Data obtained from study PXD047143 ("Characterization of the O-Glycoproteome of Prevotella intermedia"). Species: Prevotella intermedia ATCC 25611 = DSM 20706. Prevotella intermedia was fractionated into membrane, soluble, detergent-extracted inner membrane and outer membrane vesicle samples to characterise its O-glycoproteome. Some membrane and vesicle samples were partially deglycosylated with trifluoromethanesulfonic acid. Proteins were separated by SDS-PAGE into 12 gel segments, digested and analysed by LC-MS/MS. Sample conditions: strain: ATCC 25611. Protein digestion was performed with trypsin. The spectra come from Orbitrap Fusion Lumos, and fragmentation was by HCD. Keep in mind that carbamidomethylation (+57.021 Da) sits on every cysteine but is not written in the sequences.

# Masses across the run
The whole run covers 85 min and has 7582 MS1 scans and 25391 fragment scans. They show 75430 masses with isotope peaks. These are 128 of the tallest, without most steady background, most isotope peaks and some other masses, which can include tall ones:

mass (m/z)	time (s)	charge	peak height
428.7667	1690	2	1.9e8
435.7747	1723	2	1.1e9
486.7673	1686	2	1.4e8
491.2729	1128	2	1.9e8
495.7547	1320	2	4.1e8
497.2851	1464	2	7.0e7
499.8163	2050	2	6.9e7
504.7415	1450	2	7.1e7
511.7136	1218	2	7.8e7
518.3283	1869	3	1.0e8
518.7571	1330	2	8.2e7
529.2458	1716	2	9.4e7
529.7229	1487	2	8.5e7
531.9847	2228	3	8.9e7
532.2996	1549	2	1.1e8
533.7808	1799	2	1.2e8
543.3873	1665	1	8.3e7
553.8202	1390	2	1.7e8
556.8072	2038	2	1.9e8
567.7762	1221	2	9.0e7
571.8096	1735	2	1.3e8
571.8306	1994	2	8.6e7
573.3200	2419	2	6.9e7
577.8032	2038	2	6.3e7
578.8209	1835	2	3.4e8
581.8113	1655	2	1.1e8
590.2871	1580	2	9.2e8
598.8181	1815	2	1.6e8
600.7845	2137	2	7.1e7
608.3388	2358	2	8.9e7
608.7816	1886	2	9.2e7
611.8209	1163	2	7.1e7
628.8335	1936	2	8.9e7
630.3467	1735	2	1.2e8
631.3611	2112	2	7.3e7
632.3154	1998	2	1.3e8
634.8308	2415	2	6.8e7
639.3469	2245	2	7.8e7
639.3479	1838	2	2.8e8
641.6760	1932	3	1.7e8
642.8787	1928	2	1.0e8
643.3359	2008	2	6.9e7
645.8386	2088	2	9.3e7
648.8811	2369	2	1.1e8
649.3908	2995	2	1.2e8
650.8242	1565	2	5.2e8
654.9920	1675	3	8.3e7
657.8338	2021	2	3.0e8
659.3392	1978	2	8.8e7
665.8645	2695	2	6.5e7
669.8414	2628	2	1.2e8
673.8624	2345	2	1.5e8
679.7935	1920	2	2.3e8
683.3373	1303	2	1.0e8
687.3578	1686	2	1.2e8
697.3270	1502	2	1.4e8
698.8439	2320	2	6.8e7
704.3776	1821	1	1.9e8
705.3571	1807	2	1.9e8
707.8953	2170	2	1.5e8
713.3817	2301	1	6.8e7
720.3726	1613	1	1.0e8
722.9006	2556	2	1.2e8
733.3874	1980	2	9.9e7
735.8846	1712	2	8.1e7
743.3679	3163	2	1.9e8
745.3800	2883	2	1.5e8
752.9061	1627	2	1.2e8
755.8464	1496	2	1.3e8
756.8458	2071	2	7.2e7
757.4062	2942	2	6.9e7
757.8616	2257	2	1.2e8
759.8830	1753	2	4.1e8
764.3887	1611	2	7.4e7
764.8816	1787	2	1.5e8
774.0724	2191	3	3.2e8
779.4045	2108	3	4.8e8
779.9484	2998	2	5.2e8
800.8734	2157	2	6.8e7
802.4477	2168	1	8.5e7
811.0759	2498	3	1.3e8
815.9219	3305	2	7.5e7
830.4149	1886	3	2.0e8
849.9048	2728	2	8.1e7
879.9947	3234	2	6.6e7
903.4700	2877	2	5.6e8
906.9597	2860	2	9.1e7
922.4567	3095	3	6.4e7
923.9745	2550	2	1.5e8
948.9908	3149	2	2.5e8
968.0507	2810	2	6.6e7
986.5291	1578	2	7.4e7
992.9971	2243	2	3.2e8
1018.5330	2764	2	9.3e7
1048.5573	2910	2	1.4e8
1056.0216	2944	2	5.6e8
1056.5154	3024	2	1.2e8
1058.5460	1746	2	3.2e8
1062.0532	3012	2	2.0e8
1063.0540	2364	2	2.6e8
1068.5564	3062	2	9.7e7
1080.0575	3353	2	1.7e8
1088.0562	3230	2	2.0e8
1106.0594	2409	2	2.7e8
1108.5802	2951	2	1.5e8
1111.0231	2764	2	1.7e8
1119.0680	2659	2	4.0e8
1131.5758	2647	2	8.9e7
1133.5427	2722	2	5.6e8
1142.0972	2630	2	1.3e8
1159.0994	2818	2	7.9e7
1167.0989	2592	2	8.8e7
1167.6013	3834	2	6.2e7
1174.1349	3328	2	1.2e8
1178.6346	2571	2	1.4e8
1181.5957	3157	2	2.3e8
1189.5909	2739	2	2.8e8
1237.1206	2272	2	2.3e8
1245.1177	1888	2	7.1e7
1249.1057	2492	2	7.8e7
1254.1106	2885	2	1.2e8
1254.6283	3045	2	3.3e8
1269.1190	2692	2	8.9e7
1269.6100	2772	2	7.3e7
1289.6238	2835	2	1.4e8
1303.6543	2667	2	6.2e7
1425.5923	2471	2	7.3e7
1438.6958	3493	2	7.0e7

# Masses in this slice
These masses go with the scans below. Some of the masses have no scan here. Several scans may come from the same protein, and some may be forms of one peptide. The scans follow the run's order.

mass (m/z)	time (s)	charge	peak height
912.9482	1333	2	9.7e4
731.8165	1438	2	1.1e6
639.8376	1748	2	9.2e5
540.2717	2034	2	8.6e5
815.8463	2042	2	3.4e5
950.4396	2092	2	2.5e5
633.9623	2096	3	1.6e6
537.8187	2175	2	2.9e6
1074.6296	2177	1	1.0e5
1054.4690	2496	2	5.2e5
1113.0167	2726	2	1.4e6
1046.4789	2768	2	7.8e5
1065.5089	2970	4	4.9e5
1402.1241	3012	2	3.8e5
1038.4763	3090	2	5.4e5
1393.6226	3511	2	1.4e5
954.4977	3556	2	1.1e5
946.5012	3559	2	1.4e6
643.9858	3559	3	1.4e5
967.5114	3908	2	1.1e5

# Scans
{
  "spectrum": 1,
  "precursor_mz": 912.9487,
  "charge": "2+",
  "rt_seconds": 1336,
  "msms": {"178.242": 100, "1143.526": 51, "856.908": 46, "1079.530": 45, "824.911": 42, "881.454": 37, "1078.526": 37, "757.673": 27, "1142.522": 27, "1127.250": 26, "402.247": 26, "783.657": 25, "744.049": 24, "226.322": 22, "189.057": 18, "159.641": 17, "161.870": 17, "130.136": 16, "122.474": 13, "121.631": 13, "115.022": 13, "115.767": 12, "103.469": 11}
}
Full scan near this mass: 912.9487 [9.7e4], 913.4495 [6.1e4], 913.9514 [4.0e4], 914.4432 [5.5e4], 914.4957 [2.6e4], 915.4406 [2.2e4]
Proposed sequence: none found

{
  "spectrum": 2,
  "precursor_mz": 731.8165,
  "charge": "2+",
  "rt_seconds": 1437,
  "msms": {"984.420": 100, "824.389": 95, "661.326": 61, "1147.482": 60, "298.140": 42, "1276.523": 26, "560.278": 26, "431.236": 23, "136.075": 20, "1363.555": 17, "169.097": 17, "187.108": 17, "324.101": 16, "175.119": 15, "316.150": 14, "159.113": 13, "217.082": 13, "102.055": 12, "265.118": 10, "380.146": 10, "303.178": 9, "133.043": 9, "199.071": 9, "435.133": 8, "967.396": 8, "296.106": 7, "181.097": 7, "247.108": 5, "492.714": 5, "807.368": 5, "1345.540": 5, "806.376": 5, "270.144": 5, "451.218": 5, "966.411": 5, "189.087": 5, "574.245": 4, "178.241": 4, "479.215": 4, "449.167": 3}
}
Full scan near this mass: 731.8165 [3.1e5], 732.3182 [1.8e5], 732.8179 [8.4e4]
Proposed sequence: VSEYCYTEQQR
Confidence: 0.99
Could also be: none found
From: DNA gyrase subunit B (gyrB, A0A1P8JI35)
Matched peaks:
y7: 984.42
y6: 824.39
y5: 661.33
y8: 1147.48
b3-H2O: 298.14
y9: 1276.52
y4: 560.28
y3: 431.24
immonium Y: 136.08
y10: 1363.56
b2-H2O: 169.10
b2: 187.11
YC internal: 324.10
y1: 175.12
b3: 316.15
a2: 159.11
SE internal: 217.08
immonium E: 102.06
YT internal: 265.12
SEY internal: 380.15
y2: 303.18
immonium C(cam): 133.04
SE-H2O internal: 199.07
y7-NH3: 967.40
YC-CO internal: 296.11
YT-H2O internal: 247.11
y7^2+: 492.71
y6-NH3: 807.37
y10-H2O: 1345.54
y6-H2O: 806.38
a4: 451.22
y7-H2O: 966.41
SE-CO internal: 189.09
y8^2+: 574.25
b4: 479.22

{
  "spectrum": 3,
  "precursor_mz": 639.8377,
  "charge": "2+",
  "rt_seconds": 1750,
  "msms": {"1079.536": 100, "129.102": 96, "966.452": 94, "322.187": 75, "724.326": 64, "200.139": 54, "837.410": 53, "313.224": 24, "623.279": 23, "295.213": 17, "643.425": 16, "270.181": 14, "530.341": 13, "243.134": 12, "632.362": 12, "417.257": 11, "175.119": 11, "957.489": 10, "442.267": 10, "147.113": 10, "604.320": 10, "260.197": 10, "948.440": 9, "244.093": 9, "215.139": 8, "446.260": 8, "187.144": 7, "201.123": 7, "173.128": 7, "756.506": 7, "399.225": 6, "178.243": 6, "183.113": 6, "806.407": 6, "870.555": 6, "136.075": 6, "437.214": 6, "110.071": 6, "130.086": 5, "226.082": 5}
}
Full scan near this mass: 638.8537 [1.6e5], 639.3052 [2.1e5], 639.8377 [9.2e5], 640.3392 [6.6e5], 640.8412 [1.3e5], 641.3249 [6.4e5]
Proposed sequence: AKIEITGEDFR
Confidence: 0.99
Could also be: none found
From: DNA gyrase subunit B (gyrB, A0A1P8JI35)
Matched peaks:
y9: 1079.54
y8: 966.45
y2: 322.19
y6: 724.33
b2: 200.14
y7: 837.41
b3: 313.22
y5: 623.28
b3-H2O: 295.21
IE internal: 243.13
y1: 175.12
b9: 957.49
b4: 442.27
y10^2+: 604.32
y8-H2O: 948.44
IT internal: 215.14
IT-CO internal: 187.14
b2-NH3: 183.11
y3: 437.21

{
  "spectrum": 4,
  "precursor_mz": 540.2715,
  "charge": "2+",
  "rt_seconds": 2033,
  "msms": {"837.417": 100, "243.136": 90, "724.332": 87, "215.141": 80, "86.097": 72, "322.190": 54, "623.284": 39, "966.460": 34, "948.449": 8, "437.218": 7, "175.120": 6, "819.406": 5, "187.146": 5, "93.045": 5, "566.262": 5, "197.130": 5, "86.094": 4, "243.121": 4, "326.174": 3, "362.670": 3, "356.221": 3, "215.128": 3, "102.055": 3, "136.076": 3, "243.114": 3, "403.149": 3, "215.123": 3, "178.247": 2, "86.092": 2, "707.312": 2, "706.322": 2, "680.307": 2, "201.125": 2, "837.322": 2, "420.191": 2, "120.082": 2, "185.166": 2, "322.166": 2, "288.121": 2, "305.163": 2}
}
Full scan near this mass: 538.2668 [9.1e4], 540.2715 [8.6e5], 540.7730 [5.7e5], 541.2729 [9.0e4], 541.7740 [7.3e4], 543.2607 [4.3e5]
Compared with scan 3, this peptide measures about 199.13 Da lighter. Recurring here: that scan's y1, y2, y3, y5, y6, y7 and y8. Shifted by that mass: scan 3's b4 to 243.14 (b2 here).
Proposed sequence: IEITGEDFR
Confidence: 0.99
Could also be: none found
From: DNA gyrase subunit B (gyrB, A0A1P8JI35)
Matched peaks:
y7: 837.42
b2: 243.14
y6: 724.33
a2: 215.14
immonium L/I: 86.10
y2: 322.19
y5: 623.28
y8: 966.46
y8-H2O: 948.45
y3: 437.22
y1: 175.12
y7-H2O: 819.41
y4: 566.26
y6^2+: 362.67
b3: 356.22
immonium E: 102.06
TGED internal: 403.15
y6-NH3: 707.31
y6-H2O: 706.32
y3-NH3: 420.19
immonium F: 120.08
TGE internal: 288.12
y2-NH3: 305.16

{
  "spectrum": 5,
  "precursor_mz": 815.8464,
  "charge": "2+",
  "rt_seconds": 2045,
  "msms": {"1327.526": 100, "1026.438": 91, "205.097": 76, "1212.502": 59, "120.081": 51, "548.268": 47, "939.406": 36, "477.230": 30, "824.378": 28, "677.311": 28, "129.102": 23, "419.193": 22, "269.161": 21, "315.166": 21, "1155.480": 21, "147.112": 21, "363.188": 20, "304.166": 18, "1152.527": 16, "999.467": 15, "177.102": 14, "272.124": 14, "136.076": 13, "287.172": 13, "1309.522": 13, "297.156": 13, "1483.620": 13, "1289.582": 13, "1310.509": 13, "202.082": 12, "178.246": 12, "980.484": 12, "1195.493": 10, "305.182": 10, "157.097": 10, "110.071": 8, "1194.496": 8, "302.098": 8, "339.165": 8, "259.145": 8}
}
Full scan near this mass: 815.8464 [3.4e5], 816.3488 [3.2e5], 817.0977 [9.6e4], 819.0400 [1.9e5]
Proposed sequence: FGVDGESDFEANTDK
Confidence: 0.99
Could also be: none found
From: DNA gyrase subunit B (gyrB, A0A1P8JI35)
Matched peaks:
y12: 1327.53
y9: 1026.44
b2: 205.10
y11: 1212.50
immonium F: 120.08
y5: 548.27
y8: 939.41
y4: 477.23
y7: 824.38
y6: 677.31
y1-H2O: 129.10
b4: 419.19
y10: 1155.48
y1: 147.11
y3: 363.19
b3: 304.17
a2: 177.10
GVD internal: 272.12
y12-H2O: 1309.52
y14: 1483.62
y12-NH3: 1310.51
y11-H2O isotope: 1195.49
GV internal: 157.10
y11-H2O: 1194.50
DGE internal: 302.10

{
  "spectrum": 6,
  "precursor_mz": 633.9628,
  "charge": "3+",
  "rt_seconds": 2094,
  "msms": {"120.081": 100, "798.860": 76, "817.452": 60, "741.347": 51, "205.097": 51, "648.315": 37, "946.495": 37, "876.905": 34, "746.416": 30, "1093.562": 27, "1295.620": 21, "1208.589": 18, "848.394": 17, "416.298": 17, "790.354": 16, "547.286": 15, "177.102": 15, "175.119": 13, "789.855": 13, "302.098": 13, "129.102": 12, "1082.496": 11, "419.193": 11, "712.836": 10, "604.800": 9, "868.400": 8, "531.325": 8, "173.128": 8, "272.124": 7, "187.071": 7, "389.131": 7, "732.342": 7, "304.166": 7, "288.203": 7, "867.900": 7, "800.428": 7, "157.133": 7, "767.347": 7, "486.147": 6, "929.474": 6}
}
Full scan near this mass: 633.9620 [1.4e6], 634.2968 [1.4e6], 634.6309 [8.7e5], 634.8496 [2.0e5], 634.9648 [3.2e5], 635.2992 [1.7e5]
Compared with scan 5, the neutral mass is about 269.19 Da heavier. Recurring here: scan 5's b2, b3 and b4. Moved by the same mass: scan 5's y1 to 416.30 (y3 here), y4 to 746.42 (y6 here), y5 to 817.45 (y7 here), y6 to 946.50 (y8 here), y7 to 1093.56 (y9 here).
Proposed sequence: FGVDGESDFEANTDKLR
Confidence: 0.99
Could also be: none found
From: DNA gyrase subunit B (gyrB, A0A1P8JI35)
Matched peaks:
immonium F: 120.08
y14^2+: 798.86
y7: 817.45
y13^2+: 741.35
b2: 205.10
y11^2+: 648.32
y8: 946.50
y16^2+: 876.91
y6: 746.42
y9: 1093.56
y11: 1295.62
y10: 1208.59
y15^2+: 848.39
y3: 416.30
y14-NH3^2+: 790.35
y9^2+: 547.29
a2: 177.10
y1: 175.12
y14-H2O^2+: 789.86
DGE internal: 302.10
b4: 419.19
y12^2+: 712.84
y10^2+: 604.80
y16-NH3^2+: 868.40
y4: 531.33
GVD internal: 272.12
GE internal: 187.07
DGES internal: 389.13
y13-H2O^2+: 732.34
b3: 304.17
y2: 288.20
y16-H2O^2+: 867.90
y7-NH3: 800.43
y8-NH3: 929.47

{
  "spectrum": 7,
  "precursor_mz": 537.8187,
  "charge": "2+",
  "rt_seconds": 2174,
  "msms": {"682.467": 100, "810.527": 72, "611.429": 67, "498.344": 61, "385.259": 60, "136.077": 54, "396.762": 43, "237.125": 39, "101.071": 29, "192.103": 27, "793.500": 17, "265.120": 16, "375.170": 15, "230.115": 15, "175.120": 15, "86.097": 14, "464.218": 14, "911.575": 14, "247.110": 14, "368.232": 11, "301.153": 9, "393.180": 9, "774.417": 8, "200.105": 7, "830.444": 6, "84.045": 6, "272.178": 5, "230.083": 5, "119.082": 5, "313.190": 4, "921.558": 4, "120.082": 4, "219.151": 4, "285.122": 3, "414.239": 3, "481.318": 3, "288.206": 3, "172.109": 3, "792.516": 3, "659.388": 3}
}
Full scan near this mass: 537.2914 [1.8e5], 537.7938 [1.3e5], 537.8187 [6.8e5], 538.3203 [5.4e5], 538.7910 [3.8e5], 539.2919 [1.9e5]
Proposed sequence: YTQAILPLR
Confidence: 0.99
Could also be: none found
From: DNA gyrase subunit B (gyrB, A0A1P8JI35)
Matched peaks:
y6: 682.47
y7: 810.53
y5: 611.43
y4: 498.34
y3: 385.26
immonium Y: 136.08
a2: 237.13
immonium Q: 101.07
y7-NH3: 793.50
b2: 265.12
b3-H2O: 375.17
TQ internal: 230.12
y1: 175.12
immonium L/I: 86.10
b4: 464.22
y8: 911.58
b2-H2O: 247.11
y3-NH3: 368.23
TQA internal: 301.15
b3: 393.18
QA internal: 200.11
immonium Q-NH3: 84.05
QAI internal: 313.19
TQAI internal: 414.24
y4-NH3: 481.32
y2: 288.21
QA-CO internal: 172.11

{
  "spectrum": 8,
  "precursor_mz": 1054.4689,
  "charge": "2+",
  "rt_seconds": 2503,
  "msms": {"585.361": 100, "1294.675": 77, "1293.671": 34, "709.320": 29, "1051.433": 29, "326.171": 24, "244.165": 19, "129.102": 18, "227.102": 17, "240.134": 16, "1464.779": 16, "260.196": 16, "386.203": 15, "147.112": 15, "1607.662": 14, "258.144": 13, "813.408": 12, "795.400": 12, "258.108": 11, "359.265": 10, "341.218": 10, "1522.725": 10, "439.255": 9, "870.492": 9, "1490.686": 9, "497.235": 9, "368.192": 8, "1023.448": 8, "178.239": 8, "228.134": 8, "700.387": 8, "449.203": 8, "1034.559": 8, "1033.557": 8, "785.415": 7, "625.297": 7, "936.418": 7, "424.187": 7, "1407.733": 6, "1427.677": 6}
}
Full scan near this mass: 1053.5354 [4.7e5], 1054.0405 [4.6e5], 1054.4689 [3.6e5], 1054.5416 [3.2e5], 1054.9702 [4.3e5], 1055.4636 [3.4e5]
Proposed sequence: GLGEM(+15.99)NPEQLWETTM(+15.99)DPK
Confidence: 0.90
Could also be: none found
From: DNA gyrase subunit B (gyrB, A0A1P8JI35)
Matched peaks:
y2: 244.17
y1-H2O: 129.10
y1: 147.11
y12: 1490.69
y8: 1023.45
b3: 228.13
Likely also present: EKQEQGLPYYGLDPEVLK [z=2] - b2 258.14, y2 260.20, y3 359.27, b3 386.20, y5 585.36, y6 700.39, b7 813.41, y8 870.49, y9 1033.56, y11 1293.67

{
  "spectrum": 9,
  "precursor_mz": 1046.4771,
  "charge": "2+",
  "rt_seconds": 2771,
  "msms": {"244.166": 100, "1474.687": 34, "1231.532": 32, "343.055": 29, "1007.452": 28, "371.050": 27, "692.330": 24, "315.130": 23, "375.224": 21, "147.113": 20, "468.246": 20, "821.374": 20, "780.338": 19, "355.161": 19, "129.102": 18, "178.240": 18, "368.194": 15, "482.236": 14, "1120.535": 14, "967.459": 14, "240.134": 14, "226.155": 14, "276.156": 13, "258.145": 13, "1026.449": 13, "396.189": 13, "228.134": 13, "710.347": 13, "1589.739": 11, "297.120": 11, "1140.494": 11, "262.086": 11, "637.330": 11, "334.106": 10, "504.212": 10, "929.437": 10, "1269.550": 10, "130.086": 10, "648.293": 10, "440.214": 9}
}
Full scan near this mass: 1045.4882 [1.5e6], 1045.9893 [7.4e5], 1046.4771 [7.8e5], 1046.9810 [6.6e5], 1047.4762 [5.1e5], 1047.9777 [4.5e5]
Against scan 8, the neutral mass is about 15.98 Da lighter. The peaks in common include scan 8's b3, y1 and y2. Moved by the same mass: scan 8's y8 to 1007.45, y12 to 1474.69.
Proposed sequence: GLGEM(+15.99)NPEQLWETTMDPK
Confidence: 0.90
Could also be: none found
From: DNA gyrase subunit B (gyrB, A0A1P8JI35)
Matched peaks:
y2: 244.17
y12: 1474.69
y8: 1007.45
y6: 692.33
y1: 147.11
PEQL internal: 468.25
y7: 821.37
PEQ internal: 355.16
y1-H2O: 129.10
y9: 1120.54
y2-H2O: 226.16
b3: 228.13
GEM(+15.99) internal: 334.11
b5: 504.21
y1-NH3: 130.09
b5-CH4SO: 440.21

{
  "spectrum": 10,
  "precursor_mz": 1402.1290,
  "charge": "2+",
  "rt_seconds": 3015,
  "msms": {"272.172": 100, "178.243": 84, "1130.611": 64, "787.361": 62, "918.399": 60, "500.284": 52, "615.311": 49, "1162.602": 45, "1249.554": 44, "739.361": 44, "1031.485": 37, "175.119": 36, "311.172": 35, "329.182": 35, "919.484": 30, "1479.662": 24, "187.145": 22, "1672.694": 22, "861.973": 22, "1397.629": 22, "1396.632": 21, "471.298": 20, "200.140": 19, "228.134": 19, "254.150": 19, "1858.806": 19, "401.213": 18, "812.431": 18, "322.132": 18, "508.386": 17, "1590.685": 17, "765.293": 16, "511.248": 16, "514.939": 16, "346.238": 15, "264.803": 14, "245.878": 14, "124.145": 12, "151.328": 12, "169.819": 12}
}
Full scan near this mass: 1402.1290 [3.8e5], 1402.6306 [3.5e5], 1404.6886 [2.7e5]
Proposed sequence: QVTIENASTADEM(+15.99)FSMLMGDDVEPR at M+1
Confidence: 0.90
Could also be: none found
From: DNA gyrase subunit B (gyrB, A0A1P8JI35)
Matched peaks:
y2: 272.17
y7: 787.36
y8: 918.40
y4: 500.28
y5: 615.31
y11: 1249.55
b7-NH3: 739.36
y9: 1031.49
y1: 175.12
b3-H2O: 311.17
b3: 329.18
y13-CH4SO: 1479.66
y14: 1672.69
y12 isotope: 1397.63
y12: 1396.63
a2: 200.14
b2: 228.13
y3: 401.21

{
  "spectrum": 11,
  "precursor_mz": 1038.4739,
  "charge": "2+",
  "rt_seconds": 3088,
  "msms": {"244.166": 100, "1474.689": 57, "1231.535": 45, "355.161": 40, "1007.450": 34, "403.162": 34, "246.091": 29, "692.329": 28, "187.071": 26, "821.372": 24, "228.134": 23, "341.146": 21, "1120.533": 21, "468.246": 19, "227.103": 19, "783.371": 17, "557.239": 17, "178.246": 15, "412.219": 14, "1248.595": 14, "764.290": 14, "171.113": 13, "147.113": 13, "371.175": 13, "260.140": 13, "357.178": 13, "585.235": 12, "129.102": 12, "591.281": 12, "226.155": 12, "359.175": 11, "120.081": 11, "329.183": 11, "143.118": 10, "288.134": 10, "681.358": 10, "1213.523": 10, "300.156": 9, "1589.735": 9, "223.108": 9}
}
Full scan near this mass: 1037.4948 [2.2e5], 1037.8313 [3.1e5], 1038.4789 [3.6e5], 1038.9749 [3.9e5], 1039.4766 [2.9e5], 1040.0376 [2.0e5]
Compared with scan 9, the neutral mass is about 16.01 Da lighter. Shared peaks include that scan's b3, y1, y2, y6, y7, y8, y9 and y12.
Proposed sequence: GLGEMNPEQLWETTMDPK
Confidence: 0.99
Could also be: none found
From: DNA gyrase subunit B (gyrB, A0A1P8JI35)
Matched peaks:
y2: 244.17
y12: 1474.69
PEQ internal: 355.16
y8: 1007.45
MN internal: 246.09
y6: 692.33
GE internal: 187.07
y7: 821.37
b3: 228.13
NPE internal: 341.15
y9: 1120.53
PEQL internal: 468.25
PE internal: 227.10
PEQLWE internal: 783.37
y10: 1248.60
b2: 171.11
y1: 147.11
b4: 357.18
b6-NH3: 585.24
y1-H2O: 129.10
y5: 591.28
y2-H2O: 226.16
a4: 329.18
a2: 143.12
LGE internal: 300.16

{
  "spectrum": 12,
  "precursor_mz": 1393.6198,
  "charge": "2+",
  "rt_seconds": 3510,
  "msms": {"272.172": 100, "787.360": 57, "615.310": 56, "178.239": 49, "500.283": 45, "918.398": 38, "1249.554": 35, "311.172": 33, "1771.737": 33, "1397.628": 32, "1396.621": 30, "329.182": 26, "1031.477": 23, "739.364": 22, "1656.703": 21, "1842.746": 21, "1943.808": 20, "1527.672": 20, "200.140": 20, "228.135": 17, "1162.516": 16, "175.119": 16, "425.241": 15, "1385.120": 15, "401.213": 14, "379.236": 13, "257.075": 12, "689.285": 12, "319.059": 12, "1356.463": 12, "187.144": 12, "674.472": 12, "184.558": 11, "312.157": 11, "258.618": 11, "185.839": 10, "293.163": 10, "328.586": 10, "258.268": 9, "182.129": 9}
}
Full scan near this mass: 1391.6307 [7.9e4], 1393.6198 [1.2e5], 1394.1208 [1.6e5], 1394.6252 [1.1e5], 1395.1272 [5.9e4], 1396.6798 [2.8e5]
Proposed sequence: QVTIENASTADEMFSMLMGDDVEPR
Confidence: 0.99
Could also be: none found
From: DNA gyrase subunit B (gyrB, A0A1P8JI35)
Matched peaks:
y2: 272.17
y7: 787.36
y5: 615.31
y4: 500.28
y8: 918.40
y11: 1249.55
b3-H2O: 311.17
y15: 1771.74
y12 isotope: 1397.63
y12: 1396.62
b3: 329.18
y9: 1031.48
b7-NH3: 739.36
y14: 1656.70
y17: 1943.81
y13: 1527.67
a2: 200.14
b2: 228.14
y10: 1162.52
y1: 175.12
b4-NH3: 425.24
parent-NH3^2+: 1385.12
y3: 401.21
b3-NH3: 312.16

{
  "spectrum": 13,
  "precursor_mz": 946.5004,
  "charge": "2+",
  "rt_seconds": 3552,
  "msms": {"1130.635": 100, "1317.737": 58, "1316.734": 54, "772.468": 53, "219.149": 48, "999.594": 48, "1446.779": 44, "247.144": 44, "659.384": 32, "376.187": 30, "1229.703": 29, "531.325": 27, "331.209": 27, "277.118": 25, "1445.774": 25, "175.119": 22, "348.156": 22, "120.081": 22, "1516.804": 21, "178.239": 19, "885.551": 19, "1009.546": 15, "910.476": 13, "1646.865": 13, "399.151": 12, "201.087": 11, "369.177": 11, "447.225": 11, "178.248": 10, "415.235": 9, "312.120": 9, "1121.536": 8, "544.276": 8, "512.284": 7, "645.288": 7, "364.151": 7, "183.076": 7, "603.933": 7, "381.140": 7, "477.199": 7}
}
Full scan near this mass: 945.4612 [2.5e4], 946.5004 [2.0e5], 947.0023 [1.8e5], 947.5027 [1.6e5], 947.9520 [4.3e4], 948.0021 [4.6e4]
Proposed sequence: VFEAESVMNIIQSIGVR
Confidence: 0.99
Could also be: none found
From: DNA gyrase subunit B (gyrB, A0A1P8JI35)
Matched peaks:
y10: 1130.64
y12 isotope: 1317.74
y12: 1316.73
y7: 772.47
a2: 219.15
y9: 999.59
b2: 247.14
y6: 659.38
b3: 376.19
y11: 1229.70
y5: 531.33
y3: 331.21
FE internal: 277.12
y13: 1445.77
y1: 175.12
FEA internal: 348.16
immonium F: 120.08
y14: 1516.80
y8: 885.55
EA internal: 201.09
b4: 447.23
b6-H2O: 645.29
EA-H2O internal: 183.08
FEAE internal: 477.20

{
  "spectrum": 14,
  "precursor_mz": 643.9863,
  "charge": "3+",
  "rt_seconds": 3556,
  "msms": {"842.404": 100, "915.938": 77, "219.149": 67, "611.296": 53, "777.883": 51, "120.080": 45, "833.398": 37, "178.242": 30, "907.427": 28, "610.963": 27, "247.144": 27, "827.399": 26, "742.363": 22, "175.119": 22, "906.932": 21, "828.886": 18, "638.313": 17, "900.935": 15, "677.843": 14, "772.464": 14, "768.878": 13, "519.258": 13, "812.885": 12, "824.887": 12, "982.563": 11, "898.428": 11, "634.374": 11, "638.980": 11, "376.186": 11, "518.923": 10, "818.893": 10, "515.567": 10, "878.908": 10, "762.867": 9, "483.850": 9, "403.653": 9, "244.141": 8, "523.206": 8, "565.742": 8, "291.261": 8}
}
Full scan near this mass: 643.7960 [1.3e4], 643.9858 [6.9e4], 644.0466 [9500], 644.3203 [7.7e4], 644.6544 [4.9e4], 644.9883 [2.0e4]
Proposed sequence: VFEAESVMNIIQSIGVR + a calcium ion in place of two protons (+37.947 Da) (site open)
Confidence: 0.40
Could also be: other, probability 0.60
From: DNA gyrase subunit B (gyrB, A0A1P8JI35), if the peptide is right
Matched peaks:
y15^2+: 842.40
y16^2+: 915.94
a2: 219.15
y16^3+ isotope: 611.30
y14^2+: 777.88
immonium F: 120.08
y15-H2O^2+: 833.40
y16-NH3^2+: 907.43
y16^3+: 610.96
b2: 247.14
y13^2+: 742.36
y1: 175.12
y16-H2O^2+: 906.93
parent-NH3^3+: 638.31
y7: 772.46
y14-H2O^2+: 768.88
y14^3+ isotope: 519.26
y9-NH3: 982.56
b3: 376.19
y14^3+: 518.92

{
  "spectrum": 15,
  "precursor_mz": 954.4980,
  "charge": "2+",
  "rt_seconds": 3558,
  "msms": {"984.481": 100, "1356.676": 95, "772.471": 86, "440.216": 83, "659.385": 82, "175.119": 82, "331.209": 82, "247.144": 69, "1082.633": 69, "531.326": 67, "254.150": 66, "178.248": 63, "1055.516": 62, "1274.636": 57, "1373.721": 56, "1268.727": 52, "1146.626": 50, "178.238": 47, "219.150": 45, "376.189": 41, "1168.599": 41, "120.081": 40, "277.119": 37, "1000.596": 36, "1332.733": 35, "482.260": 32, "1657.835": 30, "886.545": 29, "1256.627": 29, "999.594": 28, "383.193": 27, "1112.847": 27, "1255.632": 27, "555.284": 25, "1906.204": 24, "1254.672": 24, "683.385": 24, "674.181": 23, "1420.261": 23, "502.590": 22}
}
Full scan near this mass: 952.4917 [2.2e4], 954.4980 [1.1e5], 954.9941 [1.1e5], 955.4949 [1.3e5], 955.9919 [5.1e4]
Compared with scan 13, the neutral mass is about 16.00 Da heavier. The peaks in common include that scan's b2, b3, y1, y3, y5, y6, y7 and y9. Shifted by that mass: that scan's y10 to 1146.63, y12 to 1332.73.
Proposed sequence: VFEAESVM(+15.99)NIIQSIGVR
Confidence: 0.99
Could also be: none found
From: DNA gyrase subunit B (gyrB, A0A1P8JI35)
Matched peaks:
y7: 772.47
y6: 659.39
y1: 175.12
y3: 331.21
b2: 247.14
y10-CH4SO: 1082.63
y5: 531.33
y12-CH4SO: 1268.73
y10: 1146.63
a2: 219.15
b3: 376.19
immonium F: 120.08
y12: 1332.73
y9: 999.59

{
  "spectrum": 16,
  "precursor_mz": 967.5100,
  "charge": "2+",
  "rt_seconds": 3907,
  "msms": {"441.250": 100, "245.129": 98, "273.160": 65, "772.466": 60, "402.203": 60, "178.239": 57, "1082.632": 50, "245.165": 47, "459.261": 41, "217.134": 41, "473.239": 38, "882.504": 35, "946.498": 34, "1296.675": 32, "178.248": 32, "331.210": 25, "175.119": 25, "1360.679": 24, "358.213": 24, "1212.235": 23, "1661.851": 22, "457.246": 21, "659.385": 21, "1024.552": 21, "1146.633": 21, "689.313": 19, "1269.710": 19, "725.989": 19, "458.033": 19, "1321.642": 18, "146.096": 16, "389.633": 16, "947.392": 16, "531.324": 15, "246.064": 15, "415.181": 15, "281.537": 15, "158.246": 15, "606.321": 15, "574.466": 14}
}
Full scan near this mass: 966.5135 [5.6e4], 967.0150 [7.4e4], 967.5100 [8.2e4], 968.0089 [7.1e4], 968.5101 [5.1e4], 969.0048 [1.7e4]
Against scan 15, this peptide measures about 26.02 Da heavier. The peaks in common include scan 15's y1, y3, y5, y6, y7 and y10. Moved by the same mass: that scan's b2 to 273.16, b3 to 402.20.
Proposed sequence: (+26.02)-VFEAESVM(+15.99)NIIQSIGVR
Confidence: 0.90
Could also be: none found
From: DNA gyrase subunit B (gyrB, A0A1P8JI35)
Matched peaks:
b2: 273.16
y7: 772.47
b3: 402.20
y10-CH4SO: 1082.63
a2: 245.17
b4: 473.24
y3: 331.21
y1: 175.12
y15: 1661.85
y6: 659.39
y10: 1146.63
b6: 689.31
y5: 531.32

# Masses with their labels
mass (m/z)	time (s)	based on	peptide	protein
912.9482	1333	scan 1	no label	-
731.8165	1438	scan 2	VSEYCYTEQQR	gyrB
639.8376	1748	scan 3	AKIEITGEDFR	gyrB
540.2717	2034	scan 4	IEITGEDFR	gyrB
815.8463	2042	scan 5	FGVDGESDFEANTDK	gyrB
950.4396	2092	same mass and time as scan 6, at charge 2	FGVDGESDFEANTDKLR	gyrB
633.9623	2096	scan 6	FGVDGESDFEANTDKLR	gyrB
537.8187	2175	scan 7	YTQAILPLR	gyrB
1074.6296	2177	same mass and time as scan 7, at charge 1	YTQAILPLR	gyrB
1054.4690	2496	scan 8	GLGEM(+15.99)NPEQLWETTM(+15.99)DPK	gyrB
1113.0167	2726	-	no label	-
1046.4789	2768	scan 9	GLGEM(+15.99)NPEQLWETTMDPK	gyrB
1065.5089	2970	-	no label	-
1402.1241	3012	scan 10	QVTIENASTADEM(+15.99)FSMLMGDDVEPR at M+1	gyrB
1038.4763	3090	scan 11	GLGEMNPEQLWETTMDPK	gyrB
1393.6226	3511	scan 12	QVTIENASTADEMFSMLMGDDVEPR	gyrB
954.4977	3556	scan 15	VFEAESVM(+15.99)NIIQSIGVR	gyrB
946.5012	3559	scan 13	VFEAESVMNIIQSIGVR	gyrB
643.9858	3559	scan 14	VFEAESVMNIIQSIGVR with a calcium ion in place of two protons (+37.947 Da) (unlocalised) (only a guess)	gyrB, if the peptide is right
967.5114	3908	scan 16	(+26.02)-VFEAESVM(+15.99)NIIQSIGVR	gyrB

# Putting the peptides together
- Scans 2, 3, 4, 5, 6, 7, 8, 9, 10, 11, 12, 13, 15 and 16: 9 peptides of DNA gyrase subunit B (gyrB, A0A1P8JI35). These scans cover residues 319-329, 452-460, 474-507, 560-570, 594-611 and 617-641 of its 656 residues. Scan 14 may belong here too.